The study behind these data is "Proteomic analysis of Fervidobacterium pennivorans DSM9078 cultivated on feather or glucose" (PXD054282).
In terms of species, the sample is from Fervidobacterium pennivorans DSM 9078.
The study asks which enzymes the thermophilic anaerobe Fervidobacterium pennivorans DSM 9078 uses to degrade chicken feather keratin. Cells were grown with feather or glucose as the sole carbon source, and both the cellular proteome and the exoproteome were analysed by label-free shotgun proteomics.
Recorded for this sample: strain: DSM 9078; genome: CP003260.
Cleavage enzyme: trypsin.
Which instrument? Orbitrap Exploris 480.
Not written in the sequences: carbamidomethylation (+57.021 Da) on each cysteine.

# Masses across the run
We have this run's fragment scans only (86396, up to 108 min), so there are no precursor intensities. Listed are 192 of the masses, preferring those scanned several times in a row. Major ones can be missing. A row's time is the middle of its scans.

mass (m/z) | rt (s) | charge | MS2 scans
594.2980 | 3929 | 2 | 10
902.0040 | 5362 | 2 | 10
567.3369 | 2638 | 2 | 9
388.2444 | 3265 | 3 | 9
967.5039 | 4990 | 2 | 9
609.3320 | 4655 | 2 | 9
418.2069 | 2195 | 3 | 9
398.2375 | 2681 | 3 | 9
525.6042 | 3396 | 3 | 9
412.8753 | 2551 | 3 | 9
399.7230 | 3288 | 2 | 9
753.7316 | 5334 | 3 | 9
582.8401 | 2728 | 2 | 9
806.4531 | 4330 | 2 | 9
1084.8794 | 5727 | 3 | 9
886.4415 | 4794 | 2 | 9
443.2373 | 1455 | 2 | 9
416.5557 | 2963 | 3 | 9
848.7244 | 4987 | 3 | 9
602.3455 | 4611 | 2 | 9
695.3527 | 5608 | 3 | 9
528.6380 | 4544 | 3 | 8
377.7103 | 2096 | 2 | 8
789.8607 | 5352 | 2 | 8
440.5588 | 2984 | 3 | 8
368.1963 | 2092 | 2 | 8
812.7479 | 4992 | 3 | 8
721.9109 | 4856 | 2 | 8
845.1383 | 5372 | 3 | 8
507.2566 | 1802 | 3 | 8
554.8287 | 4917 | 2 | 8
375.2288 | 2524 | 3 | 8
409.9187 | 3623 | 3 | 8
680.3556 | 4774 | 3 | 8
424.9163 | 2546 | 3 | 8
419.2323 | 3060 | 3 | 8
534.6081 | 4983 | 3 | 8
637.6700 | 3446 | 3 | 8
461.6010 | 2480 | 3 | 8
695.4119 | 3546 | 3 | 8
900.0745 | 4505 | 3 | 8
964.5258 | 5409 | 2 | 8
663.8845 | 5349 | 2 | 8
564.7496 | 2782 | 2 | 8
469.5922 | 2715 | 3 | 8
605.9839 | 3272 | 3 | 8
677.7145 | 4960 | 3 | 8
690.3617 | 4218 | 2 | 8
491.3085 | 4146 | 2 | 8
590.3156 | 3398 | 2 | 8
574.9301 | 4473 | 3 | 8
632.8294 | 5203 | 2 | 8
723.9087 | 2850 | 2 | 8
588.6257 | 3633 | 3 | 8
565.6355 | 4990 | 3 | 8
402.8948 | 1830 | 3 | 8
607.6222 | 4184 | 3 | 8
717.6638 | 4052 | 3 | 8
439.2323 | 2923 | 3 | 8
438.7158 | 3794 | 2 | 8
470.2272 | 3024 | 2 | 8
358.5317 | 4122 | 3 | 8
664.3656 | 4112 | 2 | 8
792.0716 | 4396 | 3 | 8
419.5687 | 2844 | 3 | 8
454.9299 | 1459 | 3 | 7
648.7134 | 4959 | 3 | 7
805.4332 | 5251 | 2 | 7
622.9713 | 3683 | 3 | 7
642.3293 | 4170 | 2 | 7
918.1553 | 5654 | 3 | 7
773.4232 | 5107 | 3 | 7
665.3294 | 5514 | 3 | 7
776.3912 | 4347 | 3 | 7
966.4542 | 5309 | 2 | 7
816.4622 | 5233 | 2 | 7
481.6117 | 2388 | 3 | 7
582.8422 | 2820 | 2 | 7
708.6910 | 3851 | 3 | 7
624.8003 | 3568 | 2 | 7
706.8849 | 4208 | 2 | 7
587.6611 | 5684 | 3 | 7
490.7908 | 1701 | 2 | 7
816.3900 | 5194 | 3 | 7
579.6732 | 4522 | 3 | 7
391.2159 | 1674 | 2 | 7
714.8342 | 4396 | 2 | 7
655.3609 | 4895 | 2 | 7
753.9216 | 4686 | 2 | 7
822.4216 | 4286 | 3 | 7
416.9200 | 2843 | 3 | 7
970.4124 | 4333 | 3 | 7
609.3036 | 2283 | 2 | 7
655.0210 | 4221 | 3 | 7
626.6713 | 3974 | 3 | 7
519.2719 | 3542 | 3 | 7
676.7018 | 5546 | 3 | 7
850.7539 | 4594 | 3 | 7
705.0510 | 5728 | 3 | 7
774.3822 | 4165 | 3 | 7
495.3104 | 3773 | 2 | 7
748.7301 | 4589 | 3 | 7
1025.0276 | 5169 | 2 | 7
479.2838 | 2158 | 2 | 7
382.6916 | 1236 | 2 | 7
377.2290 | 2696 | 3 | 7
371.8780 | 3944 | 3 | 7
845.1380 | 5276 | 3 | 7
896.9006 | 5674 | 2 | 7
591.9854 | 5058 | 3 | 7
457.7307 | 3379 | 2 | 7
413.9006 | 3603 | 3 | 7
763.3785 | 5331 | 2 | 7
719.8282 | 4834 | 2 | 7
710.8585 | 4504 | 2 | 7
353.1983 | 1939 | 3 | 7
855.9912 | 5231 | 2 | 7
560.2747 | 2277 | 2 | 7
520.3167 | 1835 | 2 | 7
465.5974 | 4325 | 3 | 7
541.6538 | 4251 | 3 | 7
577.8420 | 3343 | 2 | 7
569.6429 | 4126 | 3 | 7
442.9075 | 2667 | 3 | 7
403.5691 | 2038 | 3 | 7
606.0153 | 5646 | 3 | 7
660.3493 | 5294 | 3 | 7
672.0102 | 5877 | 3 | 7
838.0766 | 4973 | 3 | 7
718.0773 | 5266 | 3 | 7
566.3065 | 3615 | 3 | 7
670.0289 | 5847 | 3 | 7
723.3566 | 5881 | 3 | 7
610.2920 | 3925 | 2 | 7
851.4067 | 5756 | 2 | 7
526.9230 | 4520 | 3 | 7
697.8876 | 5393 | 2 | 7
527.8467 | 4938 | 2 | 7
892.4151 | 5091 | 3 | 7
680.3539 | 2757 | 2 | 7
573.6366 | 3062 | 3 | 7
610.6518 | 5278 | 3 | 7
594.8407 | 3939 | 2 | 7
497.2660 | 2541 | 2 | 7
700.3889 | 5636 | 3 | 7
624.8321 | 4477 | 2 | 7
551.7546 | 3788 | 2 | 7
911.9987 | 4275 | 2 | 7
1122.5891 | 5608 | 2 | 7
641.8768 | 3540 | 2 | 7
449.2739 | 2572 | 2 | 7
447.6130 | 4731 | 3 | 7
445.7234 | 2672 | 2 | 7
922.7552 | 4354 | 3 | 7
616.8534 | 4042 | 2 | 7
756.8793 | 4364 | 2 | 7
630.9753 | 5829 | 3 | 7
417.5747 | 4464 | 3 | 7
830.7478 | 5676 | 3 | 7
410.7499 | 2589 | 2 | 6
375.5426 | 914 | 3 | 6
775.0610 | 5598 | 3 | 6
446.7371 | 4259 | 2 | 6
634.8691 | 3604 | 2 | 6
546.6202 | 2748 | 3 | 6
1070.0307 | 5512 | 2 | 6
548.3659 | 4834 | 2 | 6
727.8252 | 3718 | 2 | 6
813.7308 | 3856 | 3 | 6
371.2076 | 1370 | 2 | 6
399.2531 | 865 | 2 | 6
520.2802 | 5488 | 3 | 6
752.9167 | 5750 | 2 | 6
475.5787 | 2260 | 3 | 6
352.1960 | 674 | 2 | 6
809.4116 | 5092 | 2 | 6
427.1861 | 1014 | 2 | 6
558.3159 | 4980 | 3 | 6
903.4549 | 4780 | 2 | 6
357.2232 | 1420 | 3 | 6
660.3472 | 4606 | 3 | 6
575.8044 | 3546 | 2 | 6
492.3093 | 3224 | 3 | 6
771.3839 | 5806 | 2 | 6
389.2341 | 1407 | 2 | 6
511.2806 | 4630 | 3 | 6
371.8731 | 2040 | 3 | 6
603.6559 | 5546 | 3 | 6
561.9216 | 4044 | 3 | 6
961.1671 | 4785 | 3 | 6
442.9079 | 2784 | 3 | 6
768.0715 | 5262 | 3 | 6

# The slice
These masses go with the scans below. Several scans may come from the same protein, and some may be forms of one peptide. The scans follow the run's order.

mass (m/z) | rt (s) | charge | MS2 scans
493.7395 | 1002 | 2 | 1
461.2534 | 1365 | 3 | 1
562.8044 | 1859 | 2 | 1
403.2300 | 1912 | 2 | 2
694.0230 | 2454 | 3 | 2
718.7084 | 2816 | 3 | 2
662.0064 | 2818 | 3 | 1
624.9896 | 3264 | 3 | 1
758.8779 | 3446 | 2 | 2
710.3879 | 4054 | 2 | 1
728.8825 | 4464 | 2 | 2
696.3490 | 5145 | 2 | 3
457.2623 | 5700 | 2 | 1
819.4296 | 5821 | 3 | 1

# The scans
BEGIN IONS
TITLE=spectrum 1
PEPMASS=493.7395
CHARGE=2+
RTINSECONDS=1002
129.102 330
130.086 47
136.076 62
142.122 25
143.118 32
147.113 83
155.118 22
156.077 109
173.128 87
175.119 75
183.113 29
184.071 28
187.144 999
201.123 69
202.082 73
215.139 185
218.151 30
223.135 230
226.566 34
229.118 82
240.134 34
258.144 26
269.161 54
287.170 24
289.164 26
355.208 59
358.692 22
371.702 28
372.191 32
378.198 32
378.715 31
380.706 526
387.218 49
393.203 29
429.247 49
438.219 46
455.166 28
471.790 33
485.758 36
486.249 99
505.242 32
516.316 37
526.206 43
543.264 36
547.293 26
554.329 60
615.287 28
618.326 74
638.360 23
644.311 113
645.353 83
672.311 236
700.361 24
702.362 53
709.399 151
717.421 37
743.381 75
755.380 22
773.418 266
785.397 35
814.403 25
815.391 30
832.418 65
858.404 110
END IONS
Ions assigned:
147.113 → y1 +K
218.151 → y2 +A
355.208 → y3 +H
486.249 → y4 +M
615.287 → y5 +E
672.311 → y6 +G
785.397 → y7 +L
393.203 → y7^2
202.082 → b3 +GGS
372.191 → b5 +LG
129.102 → y1-18
130.086 → y1-17
201.123 → y2-17
184.071 → b3-18
ID: GGSLGEMHAK, 99%
Source protein: Acetyl-CoA carboxylase, carboxyltransferase component (Subunits alpha and beta) (Ferpe_1626, H9UDU2)

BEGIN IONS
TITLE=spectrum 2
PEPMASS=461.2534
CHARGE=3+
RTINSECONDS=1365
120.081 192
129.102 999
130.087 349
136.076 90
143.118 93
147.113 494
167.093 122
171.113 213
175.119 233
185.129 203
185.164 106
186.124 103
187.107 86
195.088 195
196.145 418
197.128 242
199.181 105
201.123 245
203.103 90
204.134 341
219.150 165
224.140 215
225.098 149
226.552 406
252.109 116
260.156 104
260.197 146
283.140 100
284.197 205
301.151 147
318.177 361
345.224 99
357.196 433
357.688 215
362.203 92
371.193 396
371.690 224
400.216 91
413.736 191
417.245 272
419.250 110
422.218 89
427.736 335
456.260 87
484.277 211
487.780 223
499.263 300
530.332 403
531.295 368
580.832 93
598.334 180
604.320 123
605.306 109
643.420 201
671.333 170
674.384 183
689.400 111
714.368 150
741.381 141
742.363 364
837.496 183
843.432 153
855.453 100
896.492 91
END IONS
Ions assigned:
147.113 → y1 +K
362.203 → y3 +NT
499.263 → y4 +H
598.334 → y5 +V
896.492 → y9
671.333 → b7
129.102 → y1-18
130.087 → y1-17
ID: KEDLGGALVHNTK, 85%
Source protein: Acetyl-CoA carboxylase, carboxyltransferase component (Subunits alpha and beta) (Ferpe_1626, H9UDU2)

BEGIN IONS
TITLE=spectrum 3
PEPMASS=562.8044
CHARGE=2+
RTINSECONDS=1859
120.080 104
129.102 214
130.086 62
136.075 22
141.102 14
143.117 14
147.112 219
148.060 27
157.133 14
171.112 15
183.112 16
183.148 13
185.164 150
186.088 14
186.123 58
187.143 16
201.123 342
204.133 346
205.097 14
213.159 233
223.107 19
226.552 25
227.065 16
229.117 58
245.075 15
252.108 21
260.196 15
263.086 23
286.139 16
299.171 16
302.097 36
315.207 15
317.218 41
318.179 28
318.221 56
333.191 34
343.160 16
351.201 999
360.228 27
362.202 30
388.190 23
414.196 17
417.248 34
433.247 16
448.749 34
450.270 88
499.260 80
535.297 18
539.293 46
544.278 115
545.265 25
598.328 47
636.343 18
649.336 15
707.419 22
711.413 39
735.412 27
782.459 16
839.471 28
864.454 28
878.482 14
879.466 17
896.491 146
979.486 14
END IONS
Compared with scan 2, this peptide measures about 257.14 Da lighter. The peaks in common include that scan's y1, y3, y4, y5 and y9. Moved by the same mass: that scan's b7 to 414.196 (b5 here).
Ions assigned:
147.112 → y1 +K
362.202 → y3 +NT
499.260 → y4 +H
598.328 → y5 +V
711.413 → y6 +L
839.471 → y8 +GA
896.491 → y9 +G
448.749 → y9^2
229.117 → b2 +DL
286.139 → b3 +G
343.160 → b4 +G
414.196 → b5 +A
129.102 → y1-18
130.086 → y1-17
878.482 → y9-18
879.466 → y9-17
201.123 → a2
186.088 → internal GGA
299.171 → internal LGGA
ID: DLGGALVHNTK, 99%
Source protein: Acetyl-CoA carboxylase, carboxyltransferase component (Subunits alpha and beta) (Ferpe_1626, H9UDU2)

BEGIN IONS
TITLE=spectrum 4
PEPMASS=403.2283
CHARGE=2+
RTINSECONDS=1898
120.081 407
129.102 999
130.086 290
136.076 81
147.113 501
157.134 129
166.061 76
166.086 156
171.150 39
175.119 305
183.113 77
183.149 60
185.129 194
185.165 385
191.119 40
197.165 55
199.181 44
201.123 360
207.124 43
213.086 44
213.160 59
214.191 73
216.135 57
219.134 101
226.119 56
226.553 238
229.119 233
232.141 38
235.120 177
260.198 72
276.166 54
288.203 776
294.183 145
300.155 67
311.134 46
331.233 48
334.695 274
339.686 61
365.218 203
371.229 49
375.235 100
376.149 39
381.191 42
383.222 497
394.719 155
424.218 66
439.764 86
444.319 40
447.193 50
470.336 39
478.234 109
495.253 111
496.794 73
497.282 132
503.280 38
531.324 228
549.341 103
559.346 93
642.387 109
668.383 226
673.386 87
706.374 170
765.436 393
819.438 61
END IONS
Ions assigned:
147.113 → y1 +K
260.198 → y2 +L
331.233 → y3 +A
444.319 → y4 +L
559.346 → y5 +D
706.374 → y6 +M[+15.9949]
129.102 → y1-18
130.086 → y1-17
642.387 → y6-64
183.113 → b2-64
371.229 → p-64^2
394.719 → p-17^2
ID: VM[+15.9949]DLALK, 90%
Source protein: Acetyl-CoA carboxylase, carboxyltransferase component (Subunits alpha and beta) (Ferpe_1626, H9UDU2)

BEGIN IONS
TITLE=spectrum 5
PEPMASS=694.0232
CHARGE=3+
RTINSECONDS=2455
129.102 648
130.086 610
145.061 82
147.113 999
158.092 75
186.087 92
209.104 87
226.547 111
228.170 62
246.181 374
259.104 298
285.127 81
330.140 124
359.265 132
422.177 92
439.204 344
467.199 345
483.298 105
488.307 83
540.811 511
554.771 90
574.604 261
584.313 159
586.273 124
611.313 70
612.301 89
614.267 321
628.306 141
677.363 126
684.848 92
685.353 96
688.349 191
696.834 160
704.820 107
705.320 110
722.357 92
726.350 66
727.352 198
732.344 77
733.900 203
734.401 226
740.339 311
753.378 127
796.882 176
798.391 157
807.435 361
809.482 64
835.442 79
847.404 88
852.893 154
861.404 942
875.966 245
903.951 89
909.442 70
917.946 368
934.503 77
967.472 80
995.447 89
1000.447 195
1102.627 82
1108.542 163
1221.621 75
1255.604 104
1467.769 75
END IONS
Ions assigned:
147.113 → y1 +K
246.181 → y2 +V
359.265 → y3 +L
488.307 → y4 +E
809.482 → y7 +HAI
483.298 → y8^2 +R
540.811 → y9^2 +D
677.363 → y12^2 +ASD
733.900 → y13^2 +L
807.435 → y14^2 +F
875.966 → y15^2 +H
145.061 → b2 +SG
259.104 → b3 +N
330.140 → b4 +A
467.199 → b5 +H
614.267 → b6 +F
727.352 → b7 +L
798.391 → b8 +A
1000.447 → b10 +SD
704.820 → b13^2 +DRH
740.339 → b14^2 +A
796.882 → b15^2 +I
861.404 → b16^2 +E
917.946 → b17^2 +L
967.472 → b18^2 +V
129.102 → y1-18
130.086 → y1-17
228.170 → y2-18
852.893 → b16-17^2
439.204 → a5
586.273 → a6
688.349 → p-17^3
158.092 → internal NA-28
186.087 → internal NA
209.104 → internal AH
705.320 → b13^2 M+1
734.401 → y13^2 M+1
ID: SGNAHFLASDDRHAIELVK, 99%
Source protein: Acetyl-CoA carboxylase, carboxyltransferase component (Subunits alpha and beta) (Ferpe_1626, H9UDU2)

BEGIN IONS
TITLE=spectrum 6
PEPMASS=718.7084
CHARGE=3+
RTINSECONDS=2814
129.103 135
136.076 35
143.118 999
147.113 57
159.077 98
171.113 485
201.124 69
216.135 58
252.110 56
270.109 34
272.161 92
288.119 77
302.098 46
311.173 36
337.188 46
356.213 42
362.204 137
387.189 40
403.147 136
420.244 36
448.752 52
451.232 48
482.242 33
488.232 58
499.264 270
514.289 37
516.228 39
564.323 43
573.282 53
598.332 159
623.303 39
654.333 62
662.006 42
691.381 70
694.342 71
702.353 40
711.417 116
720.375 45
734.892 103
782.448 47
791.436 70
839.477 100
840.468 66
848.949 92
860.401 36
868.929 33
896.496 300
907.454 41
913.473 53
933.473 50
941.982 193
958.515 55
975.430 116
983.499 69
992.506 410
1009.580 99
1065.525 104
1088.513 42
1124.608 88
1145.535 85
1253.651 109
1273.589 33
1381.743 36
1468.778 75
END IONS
Relative to scan 2, the neutral mass is about 772.36 Da heavier. The peaks in common include scan 2's y1, y3, y4, y5 and y9.
Ions assigned:
147.113 → y1 +K
362.204 → y3 +NT
499.264 → y4 +H
598.332 → y5 +V
711.417 → y6 +L
356.213 → y6^2
782.448 → y7 +A
839.477 → y8 +G
420.244 → y8^2
896.496 → y9 +G
448.752 → y9^2
1009.580 → y10 +L
1124.608 → y11 +D
1253.651 → y12 +E
1381.743 → y13 +K
691.381 → y13^2
1468.778 → y14 +S
734.892 → y14^2
791.436 → y15^2 +I
848.949 → y16^2 +D
913.473 → y17^2 +E
941.982 → y18^2 +G
992.506 → y19^2 +T
662.006 → y19^3
171.113 → b2 +AV
272.161 → b3 +T
451.232 → b9^2
1145.535 → b11 +ED
129.103 → y1-18
482.242 → y4-17
933.473 → y18-17^2
983.499 → y19-18^2
311.173 → b4-18
143.118 → a2
159.077 → internal TG
201.124 → internal VT
216.135 → internal SK
252.110 → internal HN
270.109 → internal TGE-18
288.119 → internal TGE
302.098 → internal GED
387.189 → internal VTGE
403.147 → internal TGED
ID: AVTGEDISKEDLGGALVHNTK, 99%
Source protein: Acetyl-CoA carboxylase, carboxyltransferase component (Subunits alpha and beta) (Ferpe_1626, H9UDU2)

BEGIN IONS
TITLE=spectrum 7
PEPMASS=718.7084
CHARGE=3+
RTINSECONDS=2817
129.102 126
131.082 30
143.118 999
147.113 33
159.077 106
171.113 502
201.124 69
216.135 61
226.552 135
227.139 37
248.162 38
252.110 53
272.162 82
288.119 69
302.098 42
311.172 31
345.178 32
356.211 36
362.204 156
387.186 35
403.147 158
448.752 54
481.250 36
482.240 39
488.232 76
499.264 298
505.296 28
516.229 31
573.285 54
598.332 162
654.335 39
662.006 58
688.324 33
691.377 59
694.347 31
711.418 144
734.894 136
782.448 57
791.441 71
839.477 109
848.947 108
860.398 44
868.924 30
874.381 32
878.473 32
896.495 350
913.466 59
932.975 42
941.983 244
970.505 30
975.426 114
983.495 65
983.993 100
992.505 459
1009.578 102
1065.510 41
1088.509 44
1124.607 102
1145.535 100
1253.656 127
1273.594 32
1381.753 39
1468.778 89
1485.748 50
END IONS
Same precursor as scan 6 and at about the same time. Shared peaks include scan 6's y14, y14^2, y15^2, y16^2, y17^2, y18^2, y19^2 and y19^3.
Ions assigned:
147.113 → y1 +K
248.162 → y2 +T
362.204 → y3 +N
499.264 → y4 +H
598.332 → y5 +V
711.418 → y6 +L
356.211 → y6^2
782.448 → y7 +A
839.477 → y8 +G
896.495 → y9 +G
448.752 → y9^2
1009.578 → y10 +L
505.296 → y10^2
1124.607 → y11 +D
1253.656 → y12 +E
1381.753 → y13 +K
691.377 → y13^2
1468.778 → y14 +S
734.894 → y14^2
791.441 → y15^2 +I
848.947 → y16^2 +D
913.466 → y17^2 +E
941.983 → y18^2 +G
992.505 → y19^2 +T
662.006 → y19^3
171.113 → b2 +AV
272.162 → b3 +T
1145.535 → b11
129.102 → y1-18
345.178 → y3-17
481.250 → y4-18
482.240 → y4-17
932.975 → y18-18^2
983.495 → y19-18^2
983.993 → y19-17^2
311.172 → b4-18
143.118 → a2
131.082 → internal TG-28
159.077 → internal TG
201.124 → internal VT
216.135 → internal SK
252.110 → internal HN
288.119 → internal TGE
302.098 → internal GED
387.186 → internal VTGE
403.147 → internal TGED
ID: AVTGEDISKEDLGGALVHNTK, 99%
Source protein: Acetyl-CoA carboxylase, carboxyltransferase component (Subunits alpha and beta) (Ferpe_1626, H9UDU2)

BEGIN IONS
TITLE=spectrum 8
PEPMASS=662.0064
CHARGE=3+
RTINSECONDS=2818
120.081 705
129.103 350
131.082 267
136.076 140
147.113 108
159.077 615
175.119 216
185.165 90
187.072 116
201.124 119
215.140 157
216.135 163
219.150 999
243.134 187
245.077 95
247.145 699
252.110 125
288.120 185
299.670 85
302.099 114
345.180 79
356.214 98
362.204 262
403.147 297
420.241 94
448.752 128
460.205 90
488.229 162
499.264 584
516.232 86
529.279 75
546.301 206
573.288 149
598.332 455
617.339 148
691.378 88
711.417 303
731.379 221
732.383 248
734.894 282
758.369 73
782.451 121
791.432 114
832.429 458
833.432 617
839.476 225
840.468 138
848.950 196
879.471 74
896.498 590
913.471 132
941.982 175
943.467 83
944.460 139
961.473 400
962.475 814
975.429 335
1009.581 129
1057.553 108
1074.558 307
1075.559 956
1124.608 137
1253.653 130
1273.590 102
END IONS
Relative to scan 6, the neutral mass is about 170.11 Da lighter. The peaks in common include that scan's y11, y12, y13^2, y14^2, y15^2, y16^2, y17^2 and y18^2. Moved by the same mass: that scan's b11 to 975.429 (b9 here).
Ions assigned:
147.113 → y1 +K
362.204 → y3 +NT
499.264 → y4 +H
598.332 → y5 +V
299.670 → y5^2
711.417 → y6 +L
356.214 → y6^2
782.451 → y7 +A
839.476 → y8 +G
420.241 → y8^2
896.498 → y9 +G
448.752 → y9^2
1009.581 → y10 +L
1124.608 → y11 +D
1253.653 → y12 +E
691.378 → y13^2 +K
734.894 → y14^2 +S
791.432 → y15^2 +I
848.950 → y16^2 +D
913.471 → y17^2 +E
941.982 → y18^2 +G
159.077 → b2 +TG
288.120 → b3 +E
403.147 → b4 +D
516.232 → b5 +I
975.429 → b9
1273.590 → b13
129.103 → y1-18
345.180 → y3-17
879.471 → y9-17
131.082 → a2
187.072 → internal GE
201.124 → internal IS
216.135 → internal SK
245.077 → internal ED
252.110 → internal HN
302.099 → internal GED
460.205 → internal SKED
ID: TGEDISKEDLGGALVHNTK, 99%
Source protein: Acetyl-CoA carboxylase, carboxyltransferase component (Subunits alpha and beta) (Ferpe_1626, H9UDU2)

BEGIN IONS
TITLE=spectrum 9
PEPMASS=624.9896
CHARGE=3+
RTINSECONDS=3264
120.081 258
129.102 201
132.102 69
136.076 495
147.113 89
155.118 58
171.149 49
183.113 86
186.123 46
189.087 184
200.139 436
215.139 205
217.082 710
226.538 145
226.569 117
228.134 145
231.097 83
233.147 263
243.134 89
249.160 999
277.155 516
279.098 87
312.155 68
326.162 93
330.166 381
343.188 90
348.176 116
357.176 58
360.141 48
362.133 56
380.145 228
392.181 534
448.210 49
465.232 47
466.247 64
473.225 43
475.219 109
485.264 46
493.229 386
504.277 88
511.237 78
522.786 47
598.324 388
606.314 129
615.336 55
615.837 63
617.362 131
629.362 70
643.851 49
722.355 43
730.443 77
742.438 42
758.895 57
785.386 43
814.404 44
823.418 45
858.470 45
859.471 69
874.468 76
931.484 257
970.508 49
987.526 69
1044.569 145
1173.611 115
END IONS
Ions assigned:
147.113 → y1 +K
874.468 → y8
931.484 → y9 +G
466.247 → y9^2
1044.569 → y10 +L
522.786 → y10^2
1173.611 → y11 +E
643.851 → y12^2 +I
758.895 → y14^2 +TE
823.418 → y15^2 +E
228.134 → b2 +NL
357.176 → b3 +E
129.102 → y1-18
615.336 → y5-17
814.404 → y15-18^2
200.139 → a2
ID: NLETEIELGGGQEKIDK, 99%
Source protein: Acetyl-CoA carboxylase, carboxyltransferase component (Subunits alpha and beta) (Ferpe_1626, H9UDU2)

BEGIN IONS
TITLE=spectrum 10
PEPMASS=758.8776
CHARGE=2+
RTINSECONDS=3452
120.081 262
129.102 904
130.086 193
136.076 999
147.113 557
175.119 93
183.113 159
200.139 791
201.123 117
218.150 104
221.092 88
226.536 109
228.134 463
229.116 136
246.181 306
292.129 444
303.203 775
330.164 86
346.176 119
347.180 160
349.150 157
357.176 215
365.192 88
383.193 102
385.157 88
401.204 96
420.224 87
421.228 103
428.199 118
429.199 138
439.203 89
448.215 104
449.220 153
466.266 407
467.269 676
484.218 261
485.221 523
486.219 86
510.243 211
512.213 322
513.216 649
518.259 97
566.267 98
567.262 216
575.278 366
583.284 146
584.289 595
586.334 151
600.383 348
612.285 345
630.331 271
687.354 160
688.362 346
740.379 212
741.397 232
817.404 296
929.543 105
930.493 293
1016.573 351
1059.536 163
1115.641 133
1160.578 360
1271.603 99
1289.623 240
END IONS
Compared with scan 9, the neutral mass is about 356.21 Da lighter. Shared peaks include scan 9's b2, b3 and y1. Moved by the same mass: scan 9's y8 to 518.259 (y5 here), y9 to 575.278 (y6 here), y10 to 688.362 (y7 here), y11 to 817.404 (y8 here).
Ions assigned:
147.113 → y1 +K
518.259 → y5
575.278 → y6 +G
688.362 → y7 +L
817.404 → y8 +E
930.493 → y9 +I
1059.536 → y10 +E
1160.578 → y11 +T
1289.623 → y12 +E
228.134 → b2 +NL
357.176 → b3 +E
129.102 → y1-18
130.086 → y1-17
1271.603 → y12-18
200.139 → a2
ID: NLETEIELGGGQEK, 99%
Source protein: Acetyl-CoA carboxylase, carboxyltransferase component (Subunits alpha and beta) (Ferpe_1626, H9UDU2)

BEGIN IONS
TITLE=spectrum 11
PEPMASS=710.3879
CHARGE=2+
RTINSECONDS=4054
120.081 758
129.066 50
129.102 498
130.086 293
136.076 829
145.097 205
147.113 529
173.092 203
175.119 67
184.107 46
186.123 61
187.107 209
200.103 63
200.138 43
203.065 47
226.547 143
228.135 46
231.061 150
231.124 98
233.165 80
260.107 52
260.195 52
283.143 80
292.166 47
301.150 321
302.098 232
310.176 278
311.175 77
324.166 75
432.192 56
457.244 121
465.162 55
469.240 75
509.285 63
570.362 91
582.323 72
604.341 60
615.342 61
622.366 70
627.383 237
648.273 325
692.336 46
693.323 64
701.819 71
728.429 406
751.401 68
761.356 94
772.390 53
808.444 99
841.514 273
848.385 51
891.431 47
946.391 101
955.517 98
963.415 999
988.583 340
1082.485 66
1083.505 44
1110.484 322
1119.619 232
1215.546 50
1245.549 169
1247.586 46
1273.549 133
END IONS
Ions assigned:
147.113 → y1 +K
260.195 → y2 +I
570.362 → y5 +PNV
627.383 → y6 +G
728.429 → y7 +T
841.514 → y8 +I
988.583 → y9 +F
1119.619 → y10 +M
173.092 → b2 +TA
301.150 → b3 +Q
432.192 → b4 +M
129.102 → y1-18
130.086 → y1-17
615.342 → y11-18^2
283.143 → b3-18
145.097 → a2
120.081 → immonium F
ID: TAQMFITGPNVIK, 99%
Source protein: Acetyl-CoA carboxylase, carboxyltransferase component (Subunits alpha and beta) (Ferpe_1626, H9UDU2)
Further peaks fit a co-eluting peptide: RDNFDLSDFYK (2+, m/z 710.33): y2 310.176, y3 457.244, b5 648.273, b6 761.356, y6 772.390, b7 848.385, b8 963.415, b9 1110.484, b10 1273.549

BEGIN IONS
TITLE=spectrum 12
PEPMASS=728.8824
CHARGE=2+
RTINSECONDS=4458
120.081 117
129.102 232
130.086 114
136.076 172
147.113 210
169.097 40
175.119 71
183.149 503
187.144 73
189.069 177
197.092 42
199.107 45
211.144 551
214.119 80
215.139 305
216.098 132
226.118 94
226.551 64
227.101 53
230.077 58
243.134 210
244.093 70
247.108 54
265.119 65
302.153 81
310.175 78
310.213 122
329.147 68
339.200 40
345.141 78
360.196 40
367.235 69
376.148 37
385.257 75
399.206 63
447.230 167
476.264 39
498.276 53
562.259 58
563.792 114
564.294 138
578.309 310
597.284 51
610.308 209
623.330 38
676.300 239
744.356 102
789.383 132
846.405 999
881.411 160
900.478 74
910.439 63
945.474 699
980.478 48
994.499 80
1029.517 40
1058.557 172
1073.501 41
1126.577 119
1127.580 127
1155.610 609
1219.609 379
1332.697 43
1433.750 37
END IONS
Ions assigned:
175.119 → y1 +R
360.196 → y4 +GGA
447.230 → y5 +S
562.259 → y6 +D
676.300 → y7 +N
789.383 → y8 +I
846.405 → y9 +G
945.474 → y10 +V
1058.557 → y11 +L
1155.610 → y12 +P
578.309 → y12^2
189.069 → b2 +MG
302.153 → b3 +I
399.206 → b4 +P
310.213 → internal PLV
367.235 → internal PLVG
ID: MGIPLVGINDSGGAR, 99%
Source protein: Acetyl-CoA carboxylase, carboxyltransferase component (Subunits alpha and beta) (Ferpe_1626, H9UDU2)
Further peaks fit a co-eluting peptide: LETNEYTLPQLHFGTEYK (3+, m/z 728.36): y1 147.113, b2 243.134, y2 310.175, y5 597.284, y6 744.356, y7 881.411, y8 994.499, y10 1219.609, y11 1332.697, y12 1433.750

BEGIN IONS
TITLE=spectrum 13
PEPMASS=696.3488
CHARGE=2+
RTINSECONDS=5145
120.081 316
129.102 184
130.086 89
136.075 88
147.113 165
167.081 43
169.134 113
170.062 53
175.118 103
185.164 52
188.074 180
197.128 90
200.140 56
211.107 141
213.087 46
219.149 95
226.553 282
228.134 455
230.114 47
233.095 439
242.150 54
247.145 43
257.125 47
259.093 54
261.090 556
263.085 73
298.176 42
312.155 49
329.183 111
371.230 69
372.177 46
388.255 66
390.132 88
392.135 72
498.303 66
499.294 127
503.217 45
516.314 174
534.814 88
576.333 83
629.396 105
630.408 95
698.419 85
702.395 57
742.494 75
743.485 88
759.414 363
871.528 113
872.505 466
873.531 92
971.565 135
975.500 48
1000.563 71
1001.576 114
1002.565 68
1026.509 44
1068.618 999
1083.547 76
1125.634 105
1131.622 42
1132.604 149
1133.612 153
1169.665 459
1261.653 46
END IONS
Ions assigned:
147.113 → y1 +K
388.255 → y3 +QL
516.314 → y4 +Q
629.396 → y5 +I
742.494 → y6 +L
871.528 → y7 +E
1000.563 → y8 +E
1131.622 → y9 +M
261.090 → b2 +ME
392.135 → b3 +M
129.102 → y1-18
130.086 → y1-17
371.230 → y3-17
498.303 → y4-18
499.294 → y4-17
233.095 → a2
372.177 → internal EEL
390.132 → internal EME
503.217 → internal MEEL
ID: MEMEELIQQLK, 99%
Source protein: Acetyl-CoA carboxylase, carboxyltransferase component (Subunits alpha and beta) (Ferpe_1626, H9UDU2)

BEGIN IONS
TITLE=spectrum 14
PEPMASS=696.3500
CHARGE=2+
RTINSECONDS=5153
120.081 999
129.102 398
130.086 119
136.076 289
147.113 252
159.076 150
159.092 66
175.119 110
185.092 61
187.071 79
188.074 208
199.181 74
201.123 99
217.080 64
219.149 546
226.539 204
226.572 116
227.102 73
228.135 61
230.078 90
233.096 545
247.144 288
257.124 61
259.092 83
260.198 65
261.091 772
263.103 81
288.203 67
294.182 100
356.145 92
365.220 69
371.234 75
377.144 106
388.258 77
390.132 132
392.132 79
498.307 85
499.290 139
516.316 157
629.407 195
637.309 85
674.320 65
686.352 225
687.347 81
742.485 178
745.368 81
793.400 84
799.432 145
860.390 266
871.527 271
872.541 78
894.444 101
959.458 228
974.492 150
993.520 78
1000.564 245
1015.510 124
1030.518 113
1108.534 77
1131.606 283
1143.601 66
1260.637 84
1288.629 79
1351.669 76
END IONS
The same precursor as scan 13 and at about the same time. Shared peaks include scan 13's y1, y3, y4, y5, y6, y7, y8 and y9.
Ions assigned:
147.113 → y1 +K
260.198 → y2 +L
388.258 → y3 +Q
516.316 → y4 +Q
629.407 → y5 +I
742.485 → y6 +L
871.527 → y7 +E
1000.564 → y8 +E
1131.606 → y9 +M
1260.637 → y10 +E
261.091 → b2 +ME
392.132 → b3 +M
129.102 → y1-18
130.086 → y1-17
371.234 → y3-17
498.307 → y4-18
499.290 → y4-17
233.096 → a2
687.347 → p-18^2
390.132 → internal EME
ID: MEMEELIQQLK, 99%
Source protein: Acetyl-CoA carboxylase, carboxyltransferase component (Subunits alpha and beta) (Ferpe_1626, H9UDU2)

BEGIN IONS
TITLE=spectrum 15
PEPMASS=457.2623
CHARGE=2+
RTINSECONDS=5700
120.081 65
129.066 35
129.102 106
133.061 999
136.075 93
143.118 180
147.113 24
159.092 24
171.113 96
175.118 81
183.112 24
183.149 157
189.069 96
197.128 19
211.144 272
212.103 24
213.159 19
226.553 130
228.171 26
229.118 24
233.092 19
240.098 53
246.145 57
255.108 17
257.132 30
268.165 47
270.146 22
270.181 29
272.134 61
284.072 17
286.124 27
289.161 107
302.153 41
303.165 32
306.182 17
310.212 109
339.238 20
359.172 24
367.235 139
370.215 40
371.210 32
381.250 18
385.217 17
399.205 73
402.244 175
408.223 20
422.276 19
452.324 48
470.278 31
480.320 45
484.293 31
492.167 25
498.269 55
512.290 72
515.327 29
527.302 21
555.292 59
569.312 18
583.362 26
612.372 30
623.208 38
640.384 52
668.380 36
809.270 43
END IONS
Compared with scan 12, the neutral mass is about 543.24 Da lighter. Recurring here: that scan's b2, b3 and b4. Shifted by that mass: scan 12's y7 to 133.061 (y1 here), y8 to 246.145 (y2 here), y9 to 303.165 (y3 here), y12 to 612.372 (y6 here).
Ions assigned:
133.061 → y1 +N
246.145 → y2 +I
303.165 → y3 +G
612.372 → y6 +PLV
189.069 → b2 +MG
302.153 → b3 +I
399.205 → b4 +P
512.290 → b5 +L
668.380 → b7 +VG
229.118 → y2-17
371.210 → a4
484.293 → a5
640.384 → a7
268.165 → internal GIP
270.181 → internal LVG
310.212 → internal PLV
367.235 → internal PLVG
381.250 → internal GIPL
480.320 → internal PLVGI
ID: MGIPLVGIN, 99%
Source protein: Acetyl-CoA carboxylase, carboxyltransferase component (Subunits alpha and beta) (Ferpe_1626, H9UDU2)

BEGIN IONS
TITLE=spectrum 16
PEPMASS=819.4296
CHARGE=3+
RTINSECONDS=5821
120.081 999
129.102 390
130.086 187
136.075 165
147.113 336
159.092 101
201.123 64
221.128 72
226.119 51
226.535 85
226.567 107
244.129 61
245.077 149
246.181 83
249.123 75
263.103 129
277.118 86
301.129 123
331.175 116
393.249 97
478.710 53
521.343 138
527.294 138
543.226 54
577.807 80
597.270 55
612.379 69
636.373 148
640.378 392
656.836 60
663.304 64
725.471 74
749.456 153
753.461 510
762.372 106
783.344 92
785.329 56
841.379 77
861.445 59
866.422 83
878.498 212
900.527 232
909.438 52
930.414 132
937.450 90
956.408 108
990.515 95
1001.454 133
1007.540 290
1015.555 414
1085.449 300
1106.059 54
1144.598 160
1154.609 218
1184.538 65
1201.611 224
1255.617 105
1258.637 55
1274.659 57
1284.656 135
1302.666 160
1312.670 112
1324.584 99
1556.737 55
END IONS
Ions assigned:
147.113 → y1 +K
246.181 → y2 +V
393.249 → y3 +F
521.343 → y4 +K
636.373 → y5 +D
749.456 → y6 +L
878.498 → y7 +E
1007.540 → y8 +E
1154.609 → y9 +F
577.807 → y9^2
1312.670 → y11 +GT
656.836 → y11^2
1556.737 → y13 +DE
527.294 → b4
640.378 → b5 +L
753.461 → b6 +L
900.527 → b7 +F
1015.555 → b8 +D
1144.598 → b9 +E
1201.611 → b10 +G
1302.666 → b11 +T
1106.059 → b18^2
129.102 → y1-18
130.086 → y1-17
990.515 → y8-17
1284.656 → b11-18
612.379 → a5
725.471 → a6
221.128 → internal TF-28
244.129 → internal DK
245.077 → internal DE
249.123 → internal TF
263.103 → internal FD
277.118 → internal FE
120.081 → immonium F
ID: ERLQLLFDEGTFEELDKFVK, 98%
Source protein: Acetyl-CoA carboxylase, carboxyltransferase component (Subunits alpha and beta) (Ferpe_1626, H9UDU2)

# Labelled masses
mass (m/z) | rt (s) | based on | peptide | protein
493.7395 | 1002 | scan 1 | GGSLGEMHAK | Acetyl-CoA carboxylase, carboxyltransferase component (Subunits alpha and beta) (H9UDU2)
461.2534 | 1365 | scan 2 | KEDLGGALVHNTK | Acetyl-CoA carboxylase, carboxyltransferase component (Subunits alpha and beta) (H9UDU2)
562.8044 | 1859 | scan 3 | DLGGALVHNTK | Acetyl-CoA carboxylase, carboxyltransferase component (Subunits alpha and beta) (H9UDU2)
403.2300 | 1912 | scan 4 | VM[+15.9949]DLALK | Acetyl-CoA carboxylase, carboxyltransferase component (Subunits alpha and beta) (H9UDU2)
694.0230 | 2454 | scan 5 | SGNAHFLASDDRHAIELVK | Acetyl-CoA carboxylase, carboxyltransferase component (Subunits alpha and beta) (H9UDU2)
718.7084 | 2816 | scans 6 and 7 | AVTGEDISKEDLGGALVHNTK | Acetyl-CoA carboxylase, carboxyltransferase component (Subunits alpha and beta) (H9UDU2)
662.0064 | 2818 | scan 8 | TGEDISKEDLGGALVHNTK | Acetyl-CoA carboxylase, carboxyltransferase component (Subunits alpha and beta) (H9UDU2)
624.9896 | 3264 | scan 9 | NLETEIELGGGQEKIDK | Acetyl-CoA carboxylase, carboxyltransferase component (Subunits alpha and beta) (H9UDU2)
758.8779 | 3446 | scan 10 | NLETEIELGGGQEK | Acetyl-CoA carboxylase, carboxyltransferase component (Subunits alpha and beta) (H9UDU2)
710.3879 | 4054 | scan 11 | TAQMFITGPNVIK | Acetyl-CoA carboxylase, carboxyltransferase component (Subunits alpha and beta) (H9UDU2)
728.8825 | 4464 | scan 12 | MGIPLVGINDSGGAR | Acetyl-CoA carboxylase, carboxyltransferase component (Subunits alpha and beta) (H9UDU2)
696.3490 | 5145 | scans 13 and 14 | MEMEELIQQLK | Acetyl-CoA carboxylase, carboxyltransferase component (Subunits alpha and beta) (H9UDU2)
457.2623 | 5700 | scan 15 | MGIPLVGIN | Acetyl-CoA carboxylase, carboxyltransferase component (Subunits alpha and beta) (H9UDU2)
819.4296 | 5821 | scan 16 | ERLQLLFDEGTFEELDKFVK | Acetyl-CoA carboxylase, carboxyltransferase component (Subunits alpha and beta) (H9UDU2)

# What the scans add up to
- Scans 1, 2, 3, 4, 5, 6, 7, 8, 9, 10, 11, 12, 13, 14, 15 and 16: 14 peptides of Acetyl-CoA carboxylase, carboxyltransferase component (Subunits alpha and beta) (Ferpe_1626, H9UDU2). These scans cover residues 1-28, 39-58, 99-108, 113-134 and 189-241 of its 514 residues.